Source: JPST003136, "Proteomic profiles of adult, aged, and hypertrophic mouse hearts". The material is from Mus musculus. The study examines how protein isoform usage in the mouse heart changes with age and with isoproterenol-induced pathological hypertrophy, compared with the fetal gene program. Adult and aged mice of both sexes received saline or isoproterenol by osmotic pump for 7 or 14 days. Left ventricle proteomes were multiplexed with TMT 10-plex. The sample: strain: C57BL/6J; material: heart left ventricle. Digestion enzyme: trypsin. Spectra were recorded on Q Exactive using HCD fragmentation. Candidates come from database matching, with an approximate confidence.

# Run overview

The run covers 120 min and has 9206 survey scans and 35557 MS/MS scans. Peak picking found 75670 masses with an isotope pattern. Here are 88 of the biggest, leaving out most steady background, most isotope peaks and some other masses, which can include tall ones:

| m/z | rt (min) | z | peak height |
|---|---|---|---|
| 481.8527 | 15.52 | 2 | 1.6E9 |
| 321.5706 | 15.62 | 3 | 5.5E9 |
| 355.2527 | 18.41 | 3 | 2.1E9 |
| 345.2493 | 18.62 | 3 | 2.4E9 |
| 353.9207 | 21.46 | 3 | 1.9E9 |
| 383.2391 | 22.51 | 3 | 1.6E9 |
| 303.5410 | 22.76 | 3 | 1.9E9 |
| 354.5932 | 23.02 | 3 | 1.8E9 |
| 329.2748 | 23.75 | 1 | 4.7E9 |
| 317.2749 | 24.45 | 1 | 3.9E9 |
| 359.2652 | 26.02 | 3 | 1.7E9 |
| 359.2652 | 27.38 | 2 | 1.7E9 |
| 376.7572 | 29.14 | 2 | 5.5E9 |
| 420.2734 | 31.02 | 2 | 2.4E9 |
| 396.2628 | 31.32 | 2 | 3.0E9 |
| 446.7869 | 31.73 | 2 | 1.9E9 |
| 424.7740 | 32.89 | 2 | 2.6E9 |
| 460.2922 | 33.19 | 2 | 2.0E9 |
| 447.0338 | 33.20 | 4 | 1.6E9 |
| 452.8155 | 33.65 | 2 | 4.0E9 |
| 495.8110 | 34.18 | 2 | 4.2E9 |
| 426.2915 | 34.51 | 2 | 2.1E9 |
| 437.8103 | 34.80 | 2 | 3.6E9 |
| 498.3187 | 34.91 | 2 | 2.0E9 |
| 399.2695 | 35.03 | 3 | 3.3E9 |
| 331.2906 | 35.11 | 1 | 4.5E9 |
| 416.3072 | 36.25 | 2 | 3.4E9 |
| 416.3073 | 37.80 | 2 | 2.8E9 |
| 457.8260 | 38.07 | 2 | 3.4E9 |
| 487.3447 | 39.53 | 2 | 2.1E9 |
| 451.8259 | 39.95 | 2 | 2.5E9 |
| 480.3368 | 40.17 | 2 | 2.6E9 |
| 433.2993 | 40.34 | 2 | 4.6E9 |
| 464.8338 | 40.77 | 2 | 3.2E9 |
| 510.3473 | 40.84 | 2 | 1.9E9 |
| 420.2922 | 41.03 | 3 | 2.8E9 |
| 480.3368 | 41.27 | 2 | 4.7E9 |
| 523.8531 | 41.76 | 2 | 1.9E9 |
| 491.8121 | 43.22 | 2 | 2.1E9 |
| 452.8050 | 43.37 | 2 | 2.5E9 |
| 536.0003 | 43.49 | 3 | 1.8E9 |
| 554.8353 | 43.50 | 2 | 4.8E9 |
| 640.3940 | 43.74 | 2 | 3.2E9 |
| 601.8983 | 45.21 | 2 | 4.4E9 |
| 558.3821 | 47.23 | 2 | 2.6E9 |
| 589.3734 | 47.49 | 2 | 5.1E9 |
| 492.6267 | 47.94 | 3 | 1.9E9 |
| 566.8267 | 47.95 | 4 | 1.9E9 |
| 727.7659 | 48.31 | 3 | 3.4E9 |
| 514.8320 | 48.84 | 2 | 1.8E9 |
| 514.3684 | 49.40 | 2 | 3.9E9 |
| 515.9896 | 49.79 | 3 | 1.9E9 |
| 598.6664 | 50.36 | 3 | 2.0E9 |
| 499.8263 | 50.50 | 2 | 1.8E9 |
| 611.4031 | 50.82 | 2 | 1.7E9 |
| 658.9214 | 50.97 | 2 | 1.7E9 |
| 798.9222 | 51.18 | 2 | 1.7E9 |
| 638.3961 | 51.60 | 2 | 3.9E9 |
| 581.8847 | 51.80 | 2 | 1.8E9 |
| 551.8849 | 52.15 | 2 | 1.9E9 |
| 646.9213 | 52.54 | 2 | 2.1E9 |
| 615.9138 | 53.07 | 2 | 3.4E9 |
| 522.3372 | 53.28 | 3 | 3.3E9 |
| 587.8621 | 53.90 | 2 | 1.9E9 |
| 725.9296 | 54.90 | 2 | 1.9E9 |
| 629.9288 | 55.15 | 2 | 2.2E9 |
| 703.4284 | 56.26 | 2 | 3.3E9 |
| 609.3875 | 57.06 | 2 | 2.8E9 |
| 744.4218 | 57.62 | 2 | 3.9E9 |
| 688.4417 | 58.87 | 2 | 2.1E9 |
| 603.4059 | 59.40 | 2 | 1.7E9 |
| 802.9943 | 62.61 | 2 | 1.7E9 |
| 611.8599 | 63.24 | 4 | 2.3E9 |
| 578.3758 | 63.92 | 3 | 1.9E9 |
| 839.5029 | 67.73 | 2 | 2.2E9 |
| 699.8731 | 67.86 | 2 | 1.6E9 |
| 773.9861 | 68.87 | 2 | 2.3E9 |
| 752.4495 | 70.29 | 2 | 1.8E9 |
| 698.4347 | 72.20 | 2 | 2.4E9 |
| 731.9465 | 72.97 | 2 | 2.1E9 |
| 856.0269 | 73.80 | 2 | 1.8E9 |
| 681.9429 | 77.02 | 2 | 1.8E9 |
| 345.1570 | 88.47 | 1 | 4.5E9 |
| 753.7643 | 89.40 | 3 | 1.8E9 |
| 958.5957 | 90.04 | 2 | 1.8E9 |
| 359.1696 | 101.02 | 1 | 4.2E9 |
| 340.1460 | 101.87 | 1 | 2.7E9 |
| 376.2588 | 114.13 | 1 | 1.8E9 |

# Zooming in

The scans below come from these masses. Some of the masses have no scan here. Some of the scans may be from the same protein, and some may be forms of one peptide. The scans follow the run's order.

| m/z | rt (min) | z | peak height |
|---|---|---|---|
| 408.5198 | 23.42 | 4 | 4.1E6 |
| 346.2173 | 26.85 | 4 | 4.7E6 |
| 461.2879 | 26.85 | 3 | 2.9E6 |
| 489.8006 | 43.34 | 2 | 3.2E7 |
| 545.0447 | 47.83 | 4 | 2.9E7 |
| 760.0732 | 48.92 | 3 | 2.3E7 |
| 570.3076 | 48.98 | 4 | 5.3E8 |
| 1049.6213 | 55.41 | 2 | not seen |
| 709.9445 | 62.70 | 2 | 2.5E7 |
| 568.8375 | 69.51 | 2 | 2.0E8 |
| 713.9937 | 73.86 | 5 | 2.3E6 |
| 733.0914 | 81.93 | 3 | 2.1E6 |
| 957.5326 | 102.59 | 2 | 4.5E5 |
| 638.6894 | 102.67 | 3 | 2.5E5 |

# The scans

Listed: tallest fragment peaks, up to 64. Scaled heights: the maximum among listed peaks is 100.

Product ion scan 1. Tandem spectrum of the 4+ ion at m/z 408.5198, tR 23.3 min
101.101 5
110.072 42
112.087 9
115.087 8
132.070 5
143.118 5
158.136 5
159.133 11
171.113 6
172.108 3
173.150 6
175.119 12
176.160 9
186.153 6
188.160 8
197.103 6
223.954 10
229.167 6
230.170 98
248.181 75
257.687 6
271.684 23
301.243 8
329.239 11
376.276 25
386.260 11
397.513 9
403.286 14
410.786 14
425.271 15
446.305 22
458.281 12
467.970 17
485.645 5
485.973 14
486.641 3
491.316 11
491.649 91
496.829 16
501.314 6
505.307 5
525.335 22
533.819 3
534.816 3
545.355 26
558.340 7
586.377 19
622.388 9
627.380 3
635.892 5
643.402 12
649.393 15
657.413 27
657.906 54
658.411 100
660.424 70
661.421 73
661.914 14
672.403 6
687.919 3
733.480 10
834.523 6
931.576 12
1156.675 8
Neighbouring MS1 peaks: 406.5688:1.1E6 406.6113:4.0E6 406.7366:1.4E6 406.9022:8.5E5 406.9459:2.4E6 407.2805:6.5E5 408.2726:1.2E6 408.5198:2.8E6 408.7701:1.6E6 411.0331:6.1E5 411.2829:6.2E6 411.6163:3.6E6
Peaks accounted for:
y1 376.276
y3 2+ 410.786
y4 2+ 446.305
y5 2+ 496.829
y6 2+ 545.355
b1 329.239
b2 386.260
b3 2+ 271.684
y8-NH3 2+ 643.402
b3-NH3 525.335
b4-NH3 622.388
a1 301.243
imm R-NH3 112.087
intact tag 230.170
Sequence: (+229.16)-VGRPTASK(+229.16)K(+229.16) [very high]
Source protein: Nuclear ubiquitous casein and cyclin-dependent kinase substrate 1 (Nucks1, Q80XU3)

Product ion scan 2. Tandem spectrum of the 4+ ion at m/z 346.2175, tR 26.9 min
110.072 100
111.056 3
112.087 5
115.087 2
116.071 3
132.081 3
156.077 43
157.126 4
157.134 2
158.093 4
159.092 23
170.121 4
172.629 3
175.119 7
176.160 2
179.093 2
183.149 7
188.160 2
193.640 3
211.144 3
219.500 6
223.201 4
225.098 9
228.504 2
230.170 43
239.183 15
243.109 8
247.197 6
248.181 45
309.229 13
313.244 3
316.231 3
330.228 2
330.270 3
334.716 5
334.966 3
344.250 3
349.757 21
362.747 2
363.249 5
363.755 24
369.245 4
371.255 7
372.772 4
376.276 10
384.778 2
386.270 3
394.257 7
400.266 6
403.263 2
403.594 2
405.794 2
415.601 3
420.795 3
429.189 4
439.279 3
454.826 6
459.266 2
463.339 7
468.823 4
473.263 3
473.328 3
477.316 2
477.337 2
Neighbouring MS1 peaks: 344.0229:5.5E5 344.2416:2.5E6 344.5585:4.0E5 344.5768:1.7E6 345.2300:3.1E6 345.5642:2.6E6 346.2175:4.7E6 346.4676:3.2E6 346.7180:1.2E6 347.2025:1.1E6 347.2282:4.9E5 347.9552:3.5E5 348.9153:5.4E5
Peaks accounted for:
y1 156.077
y2 243.109
y3 429.189
b1 386.270
b1 2+ 193.640
b3 2+ 420.795
b4 2+ 477.337
y2-H2O 225.098
b2-NH3 2+ 363.755
b4-NH3 2+ 468.823
PI-CO internal 183.149
PI internal 211.144
imm H 110.072
imm R-NH3 112.087
imm W 159.092
intact tag 230.170
Sequence: (+229.16)-RK(+229.16)PIWSH [high]
Source protein: Enoyl-CoA hydratase domain-containing protein 3, mitochondrial (Echdc3, Q9D7J9)

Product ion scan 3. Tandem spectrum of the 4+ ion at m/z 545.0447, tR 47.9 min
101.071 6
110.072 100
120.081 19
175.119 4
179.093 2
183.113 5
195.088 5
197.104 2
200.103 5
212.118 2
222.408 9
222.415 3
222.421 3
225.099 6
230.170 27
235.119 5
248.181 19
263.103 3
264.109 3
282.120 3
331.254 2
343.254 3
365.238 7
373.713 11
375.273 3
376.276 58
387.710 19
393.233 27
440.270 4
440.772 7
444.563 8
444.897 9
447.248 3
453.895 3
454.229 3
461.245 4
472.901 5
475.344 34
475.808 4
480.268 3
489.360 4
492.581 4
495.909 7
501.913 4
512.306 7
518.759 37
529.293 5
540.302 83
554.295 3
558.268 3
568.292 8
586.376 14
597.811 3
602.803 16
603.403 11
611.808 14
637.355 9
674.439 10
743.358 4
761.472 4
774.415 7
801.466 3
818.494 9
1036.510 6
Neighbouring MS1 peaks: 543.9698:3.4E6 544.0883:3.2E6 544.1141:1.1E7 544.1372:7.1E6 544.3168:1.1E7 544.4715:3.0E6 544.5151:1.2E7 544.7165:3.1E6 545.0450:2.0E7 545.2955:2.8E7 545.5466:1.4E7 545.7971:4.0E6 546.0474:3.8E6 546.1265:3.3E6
Peaks accounted for:
y1 376.276
y2 475.344
y3 603.403
y4 674.439
y5 761.472
y6 818.494
b1 393.233
b2 540.302
b3 637.355
b4 774.415
b4 2+ 387.710
b5 2+ 461.245
b6 1036.510
b6 2+ 518.759
b7 2+ 568.292
b8 2+ 611.808
b9 3+ 453.895
b10 3+ 472.901
b11 3+ 501.913
y3-NH3 586.376
y6-NH3 801.466
b8-H2O 2+ 602.803
b11-H2O 2+ 743.358
a1 365.238
a2 512.306
HG internal 195.088
SH-CO internal 197.104
AQ internal 200.103
SH internal 225.099
PH internal 235.119
FD internal 263.103
SHG-H2O internal 264.109
SHG internal 282.120
imm Q 101.071
imm H 110.072
imm F 120.081
intact tag 230.170
b9 3+ 13C 454.229
Sequence: (+229.16)-YFPHFDVSHGSAQVK(+229.16) [very high]
Source protein: Hemoglobin subunit alpha (Hba, P01942) (or a close relative)

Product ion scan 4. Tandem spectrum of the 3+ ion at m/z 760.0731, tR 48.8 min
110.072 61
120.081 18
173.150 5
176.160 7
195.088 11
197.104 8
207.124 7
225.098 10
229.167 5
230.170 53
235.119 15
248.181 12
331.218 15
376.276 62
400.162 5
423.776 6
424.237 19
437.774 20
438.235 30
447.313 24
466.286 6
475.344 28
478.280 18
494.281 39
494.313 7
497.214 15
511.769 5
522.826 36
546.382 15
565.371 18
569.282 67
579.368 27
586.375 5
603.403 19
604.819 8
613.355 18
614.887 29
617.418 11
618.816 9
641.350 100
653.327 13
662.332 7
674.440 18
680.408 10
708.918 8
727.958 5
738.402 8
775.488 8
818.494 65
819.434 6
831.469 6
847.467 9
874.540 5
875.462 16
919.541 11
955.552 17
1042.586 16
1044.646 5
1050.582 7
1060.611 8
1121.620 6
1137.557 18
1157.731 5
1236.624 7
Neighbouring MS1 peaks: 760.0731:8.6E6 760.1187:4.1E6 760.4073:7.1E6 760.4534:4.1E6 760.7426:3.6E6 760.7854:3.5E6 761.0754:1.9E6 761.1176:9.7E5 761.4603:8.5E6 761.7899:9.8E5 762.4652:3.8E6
Against scan 3, the neutral mass is about 101.05 Da heavier. Shared peaks include scan 3's y1, y2, y3, y4 and y6. Shifted by that mass, divided by the ion's charge: scan 3's b1 to 494.281 (b2 here), b2 to 641.350 (b3 here), b3 to 738.402 (b4 here), b4 to 875.462 (b5 here), b4 2+ to 438.235 (b5 2+ here).
Peaks accounted for:
y1 376.276
y2 475.344
y3 603.403
y4 674.440
y6 818.494
y7 955.552
y7 2+ 478.280
y8 1042.586
y13 2+ 819.434
b1 331.218
b2 494.281
b3 641.350
b4 738.402
b5 875.462
b5 2+ 438.235
b6 2+ 511.769
b7 1137.557
b7 2+ 569.282
b8 1236.624
b8 2+ 618.816
b9 2+ 662.332
y3-NH3 586.375
b9-H2O 2+ 653.327
a2 466.286
a3 613.355
a5 847.467
HG internal 195.088
SH-CO internal 197.104
PH-CO internal 207.124
SH internal 225.098
PH internal 235.119
HFD internal 400.162
PHFD internal 497.214
imm H 110.072
imm F 120.081
intact tag 230.170
Sequence: (+229.16)-TYFPHFDVSHGSAQVK(+229.16) [very high]
Source protein: Hemoglobin subunit alpha (Hba, P01942) (or a close relative)

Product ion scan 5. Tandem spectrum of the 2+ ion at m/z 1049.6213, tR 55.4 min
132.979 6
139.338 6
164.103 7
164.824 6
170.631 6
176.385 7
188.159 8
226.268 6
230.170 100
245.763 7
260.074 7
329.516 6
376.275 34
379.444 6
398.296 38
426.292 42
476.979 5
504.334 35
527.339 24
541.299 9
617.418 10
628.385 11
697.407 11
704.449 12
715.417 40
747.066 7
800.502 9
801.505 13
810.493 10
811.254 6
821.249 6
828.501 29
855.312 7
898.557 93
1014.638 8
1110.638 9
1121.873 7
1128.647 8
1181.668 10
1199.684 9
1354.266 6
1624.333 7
Peaks accounted for:
y1 376.275
y2 504.334
y3 617.418
y4 704.449
y5 801.505
y6 898.557
b2 426.292
b3 527.339
b4 628.385
b5 715.417
b6 828.501
b9 1128.647
b10 1199.684
b5-H2O 697.407
b6-H2O 810.493
b9-H2O 1110.638
b10-H2O 1181.668
a2 398.296
a6 800.502
intact tag 230.170
Sequence: (+229.16)-PVTTSLAQTAPPSLQK(+229.16) at M+1 [high]

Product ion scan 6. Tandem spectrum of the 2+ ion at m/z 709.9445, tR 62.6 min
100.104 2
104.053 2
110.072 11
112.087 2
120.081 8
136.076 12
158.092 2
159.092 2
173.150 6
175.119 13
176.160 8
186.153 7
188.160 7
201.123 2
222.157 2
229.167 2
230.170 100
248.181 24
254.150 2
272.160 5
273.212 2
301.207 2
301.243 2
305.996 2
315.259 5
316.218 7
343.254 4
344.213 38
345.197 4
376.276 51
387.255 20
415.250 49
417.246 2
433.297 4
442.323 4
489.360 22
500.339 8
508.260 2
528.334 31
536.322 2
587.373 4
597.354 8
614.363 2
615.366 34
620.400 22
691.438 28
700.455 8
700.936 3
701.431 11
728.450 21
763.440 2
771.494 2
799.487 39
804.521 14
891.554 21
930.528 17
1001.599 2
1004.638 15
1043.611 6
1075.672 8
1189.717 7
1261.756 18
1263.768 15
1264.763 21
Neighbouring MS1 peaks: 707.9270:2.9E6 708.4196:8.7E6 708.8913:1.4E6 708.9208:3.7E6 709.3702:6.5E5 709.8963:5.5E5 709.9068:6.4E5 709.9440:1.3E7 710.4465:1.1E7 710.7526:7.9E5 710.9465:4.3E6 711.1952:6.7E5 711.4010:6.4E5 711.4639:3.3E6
Peaks accounted for:
y1 376.276
y2 489.360
y3 620.400
y4 691.438
y5 804.521
y6 891.554
y7 1004.638
y8 1075.672
b1 344.213
b2 415.250
b3 528.334
b4 615.366
b5 728.450
b6 799.487
b7 930.528
b8 1043.611
b4-H2O 597.354
a1 316.218
a2 387.255
a3 500.339
a4 587.373
a5 700.455
a6 771.494
prec-H2O 2+ 700.936
prec-NH3 2+ 701.431
LS internal 201.123
ALS-H2O internal 254.150
ALS internal 272.160
imm M 104.053
intact tag 230.170
Sequence: (+229.16)-NALSLAMLK(+229.16) [very high]
Source protein: Enoyl-CoA hydratase domain-containing protein 3, mitochondrial (Echdc3, Q9D7J9)

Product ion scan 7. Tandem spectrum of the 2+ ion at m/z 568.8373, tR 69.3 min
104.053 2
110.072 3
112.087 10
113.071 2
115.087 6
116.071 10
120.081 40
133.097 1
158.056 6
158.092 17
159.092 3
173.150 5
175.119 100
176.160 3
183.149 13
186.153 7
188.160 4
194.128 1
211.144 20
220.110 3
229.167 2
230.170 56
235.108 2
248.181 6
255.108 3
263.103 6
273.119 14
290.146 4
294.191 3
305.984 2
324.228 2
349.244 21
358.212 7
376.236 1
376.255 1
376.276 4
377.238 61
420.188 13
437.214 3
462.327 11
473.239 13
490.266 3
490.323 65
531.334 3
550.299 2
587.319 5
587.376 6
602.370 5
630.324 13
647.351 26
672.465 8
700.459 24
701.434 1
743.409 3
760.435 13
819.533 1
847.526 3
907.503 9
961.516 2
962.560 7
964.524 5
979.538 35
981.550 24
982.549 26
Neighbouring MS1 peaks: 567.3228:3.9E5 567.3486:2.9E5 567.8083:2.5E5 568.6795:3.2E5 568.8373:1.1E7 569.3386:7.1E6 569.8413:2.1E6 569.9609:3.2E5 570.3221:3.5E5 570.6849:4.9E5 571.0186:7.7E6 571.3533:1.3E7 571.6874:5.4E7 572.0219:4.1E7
Peaks accounted for:
y1 175.119
y2 290.146
y3 437.214
y4 550.299
y5 647.351
y6 760.435
b1 377.238
b2 490.323
b3 587.376
b4 700.459
b5 847.526
b6 962.560
y1-NH3 158.092
y2-NH3 273.119
y3-NH3 420.188
y5-NH3 630.324
y6-NH3 743.409
a1 349.244
a2 462.327
a4 672.465
a5 819.533
LP-CO internal 183.149
LP internal 211.144
FD-CO internal 235.108
FD internal 263.103
LPL internal 324.228
PLF internal 358.212
PLFD internal 473.239
imm R-NH3 112.087
imm F 120.081
intact tag 230.170
Sequence: (+229.16)-FLPLFDR [very high]
Source protein: 10 kDa heat shock protein, mitochondrial (Hspe1, Q64433)

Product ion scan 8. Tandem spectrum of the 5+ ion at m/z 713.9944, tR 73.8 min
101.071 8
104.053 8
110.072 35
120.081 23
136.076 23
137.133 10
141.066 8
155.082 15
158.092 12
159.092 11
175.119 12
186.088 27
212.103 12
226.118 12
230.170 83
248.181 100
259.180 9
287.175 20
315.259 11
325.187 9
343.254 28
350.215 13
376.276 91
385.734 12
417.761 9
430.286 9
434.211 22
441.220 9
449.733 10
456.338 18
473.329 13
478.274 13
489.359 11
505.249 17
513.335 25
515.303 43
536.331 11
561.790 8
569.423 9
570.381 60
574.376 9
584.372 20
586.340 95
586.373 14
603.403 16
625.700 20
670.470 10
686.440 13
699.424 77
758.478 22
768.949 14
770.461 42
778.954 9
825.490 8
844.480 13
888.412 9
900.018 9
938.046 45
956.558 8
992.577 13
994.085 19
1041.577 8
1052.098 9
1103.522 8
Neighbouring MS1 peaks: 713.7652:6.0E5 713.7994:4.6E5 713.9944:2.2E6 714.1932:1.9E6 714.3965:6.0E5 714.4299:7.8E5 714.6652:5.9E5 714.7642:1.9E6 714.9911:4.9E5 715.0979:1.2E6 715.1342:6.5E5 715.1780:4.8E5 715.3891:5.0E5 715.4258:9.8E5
Peaks accounted for:
y1 175.119
b3 515.303
b4 586.340
b5 699.424
b6 770.461
y1-NH3 158.092
PGA internal 226.118
imm H 110.072
intact tag 230.170
Sequence: (+229.16)-VADALASAAGHLDDLPGALSALSDLHAHK(+229.16)LR at M+2 [low]
Source protein: Hemoglobin subunit alpha (Hba, P01942) (or a close relative), if the peptide is right

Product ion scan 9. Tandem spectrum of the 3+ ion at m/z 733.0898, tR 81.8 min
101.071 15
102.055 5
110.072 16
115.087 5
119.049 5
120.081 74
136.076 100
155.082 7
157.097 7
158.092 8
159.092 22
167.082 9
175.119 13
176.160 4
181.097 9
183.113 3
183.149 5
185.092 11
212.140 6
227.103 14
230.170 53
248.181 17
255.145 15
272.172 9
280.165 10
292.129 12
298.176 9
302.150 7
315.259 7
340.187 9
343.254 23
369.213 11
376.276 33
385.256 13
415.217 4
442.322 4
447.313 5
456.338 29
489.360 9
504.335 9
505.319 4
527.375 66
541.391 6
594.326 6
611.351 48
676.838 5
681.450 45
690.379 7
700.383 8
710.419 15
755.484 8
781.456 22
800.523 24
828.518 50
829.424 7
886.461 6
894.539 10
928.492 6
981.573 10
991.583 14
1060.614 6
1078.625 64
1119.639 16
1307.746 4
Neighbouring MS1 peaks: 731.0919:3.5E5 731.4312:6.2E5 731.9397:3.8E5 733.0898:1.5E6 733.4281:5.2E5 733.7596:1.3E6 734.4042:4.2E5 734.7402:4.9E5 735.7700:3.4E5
Peaks accounted for:
y1 175.119
y2 272.172
y3 385.256
y5 611.351
y6 710.419
y7 781.456
y8 894.539
y9 981.573
y10 1078.625
b1 343.254
b2 456.338
b3 527.375
b5 681.450
b6 828.518
b7 991.583
b8 1119.639
y1-NH3 158.092
y2-NH3 255.145
y5-NH3 594.326
y10-H2O 1060.614
a1 315.259
a6 800.523
PG internal 155.082
PS-CO internal 157.097
PS-H2O internal 167.082
PS internal 185.092
PE internal 227.103
PSL-H2O internal 280.165
YQ internal 292.129
PSL internal 298.176
PGF internal 302.150
PEL internal 340.187
PSLA internal 369.213
imm Q 101.071
imm E 102.055
imm F 120.081
imm Y 136.076
intact tag 230.170
Sequence: (+229.16)-LLAPGFYQPSLAVPELPR [very high]
Source protein: Mitochondrial coenzyme A diphosphatase NUDT8 (Nudt8, Q9CR24)

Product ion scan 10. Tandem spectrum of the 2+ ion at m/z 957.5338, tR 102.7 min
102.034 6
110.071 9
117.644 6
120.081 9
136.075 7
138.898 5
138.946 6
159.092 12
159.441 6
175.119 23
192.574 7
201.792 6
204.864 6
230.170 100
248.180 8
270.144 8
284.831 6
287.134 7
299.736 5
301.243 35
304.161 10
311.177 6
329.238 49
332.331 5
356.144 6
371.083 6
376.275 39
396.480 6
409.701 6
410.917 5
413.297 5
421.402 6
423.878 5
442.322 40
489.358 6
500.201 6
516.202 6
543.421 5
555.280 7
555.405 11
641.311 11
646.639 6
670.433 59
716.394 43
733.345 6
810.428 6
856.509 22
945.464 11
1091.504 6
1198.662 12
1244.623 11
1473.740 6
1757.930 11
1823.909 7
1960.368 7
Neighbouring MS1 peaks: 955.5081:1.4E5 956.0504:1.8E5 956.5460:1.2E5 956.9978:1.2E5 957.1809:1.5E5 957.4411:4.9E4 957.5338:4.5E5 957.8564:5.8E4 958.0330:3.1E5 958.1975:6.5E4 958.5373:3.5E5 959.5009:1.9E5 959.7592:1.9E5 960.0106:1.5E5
Peaks accounted for:
y1 175.119
y2 304.161
y6 716.394
y8 945.464
y10 1244.623
b1 329.238
b2 442.322
b3 555.405
b4 670.433
b5 856.509
b8 1198.662
y2-NH3 287.134
a1 301.243
imm W 159.092
intact tag 230.170
Sequence: (+229.16)-VLLDWINDVLAEER [very high]
Source protein: Beta-parvin (Parvb, Q9ES46)

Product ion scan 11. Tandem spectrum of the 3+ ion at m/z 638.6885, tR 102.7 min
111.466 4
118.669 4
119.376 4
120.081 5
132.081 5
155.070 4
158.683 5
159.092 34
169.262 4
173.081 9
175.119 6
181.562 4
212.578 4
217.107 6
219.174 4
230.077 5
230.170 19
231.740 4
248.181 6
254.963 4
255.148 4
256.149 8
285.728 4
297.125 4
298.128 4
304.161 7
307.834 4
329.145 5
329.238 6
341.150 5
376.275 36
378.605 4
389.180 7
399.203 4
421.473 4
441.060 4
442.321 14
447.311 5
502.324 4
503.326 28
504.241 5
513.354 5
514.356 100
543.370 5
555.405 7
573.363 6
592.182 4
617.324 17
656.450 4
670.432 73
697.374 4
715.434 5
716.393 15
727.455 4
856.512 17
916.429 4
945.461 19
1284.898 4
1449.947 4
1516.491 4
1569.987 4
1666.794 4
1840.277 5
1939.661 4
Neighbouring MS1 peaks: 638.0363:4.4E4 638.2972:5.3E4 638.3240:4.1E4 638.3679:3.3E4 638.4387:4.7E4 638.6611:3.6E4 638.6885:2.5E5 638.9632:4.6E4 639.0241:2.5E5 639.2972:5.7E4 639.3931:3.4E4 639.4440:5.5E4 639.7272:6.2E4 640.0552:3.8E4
The same neutral mass as scan 10, in a different charge state and at about the same time. The peaks in common include that scan's b2, b3, b4, b5, y1, y2, y6 and y8.
Peaks accounted for:
y1 175.119
y2 304.161
y3 2+ 217.107
y4 504.241
y5 617.324
y6 716.393
y8 945.461
b1 329.238
b2 442.321
b3 555.405
b4 670.432
b5 856.512
NDV internal 329.145
imm W 159.092
intact tag 230.170
Sequence: (+229.16)-VLLDWINDVLAEER [very high]
Source protein: Beta-parvin (Parvb, Q9ES46)

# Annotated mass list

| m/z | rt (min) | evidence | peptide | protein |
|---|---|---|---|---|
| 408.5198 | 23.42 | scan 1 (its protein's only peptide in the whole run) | (+229.16)-VGRPTASK(+229.16)K(+229.16) | Nucks1 (rests on one peptide) |
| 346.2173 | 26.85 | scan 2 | (+229.16)-RK(+229.16)PIWSH | Echdc3 |
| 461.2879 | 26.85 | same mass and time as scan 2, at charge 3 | (+229.16)-RK(+229.16)PIWSH | Echdc3 |
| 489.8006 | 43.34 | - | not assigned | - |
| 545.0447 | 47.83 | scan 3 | (+229.16)-YFPHFDVSHGSAQVK(+229.16) | Hba (or a close relative) |
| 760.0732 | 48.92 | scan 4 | (+229.16)-TYFPHFDVSHGSAQVK(+229.16) | Hba (or a close relative) |
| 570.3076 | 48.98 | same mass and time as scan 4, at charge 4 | (+229.16)-TYFPHFDVSHGSAQVK(+229.16) | Hba (or a close relative) |
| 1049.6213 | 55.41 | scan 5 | (+229.16)-PVTTSLAQTAPPSLQK(+229.16) at M+1 | - |
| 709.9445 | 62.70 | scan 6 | (+229.16)-NALSLAMLK(+229.16) | Echdc3 |
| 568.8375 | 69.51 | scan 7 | (+229.16)-FLPLFDR | Hspe1 |
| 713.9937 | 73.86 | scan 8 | (+229.16)-VADALASAAGHLDDLPGALSALSDLHAHK(+229.16)LR at M+2 (uncertain) | Hba (or a close relative), if the peptide is right |
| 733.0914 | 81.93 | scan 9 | (+229.16)-LLAPGFYQPSLAVPELPR | Nudt8 |
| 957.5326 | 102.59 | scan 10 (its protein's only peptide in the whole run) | (+229.16)-VLLDWINDVLAEER | Parvb (rests on one peptide) |
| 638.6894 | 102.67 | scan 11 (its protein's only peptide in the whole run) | (+229.16)-VLLDWINDVLAEER | Parvb (rests on one peptide) |

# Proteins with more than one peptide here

- Scans 2 and 6: 2 peptides of Enoyl-CoA hydratase domain-containing protein 3, mitochondrial (Echdc3, Q9D7J9). These scans cover residues 68-76 and 294-300 of its 300 residues.
- Scans 3 and 4: 2 peptides of Hemoglobin subunit alpha (Hba, P01942). These scans cover residues 42-57 of its 142 residues. Scan 8 may belong here too.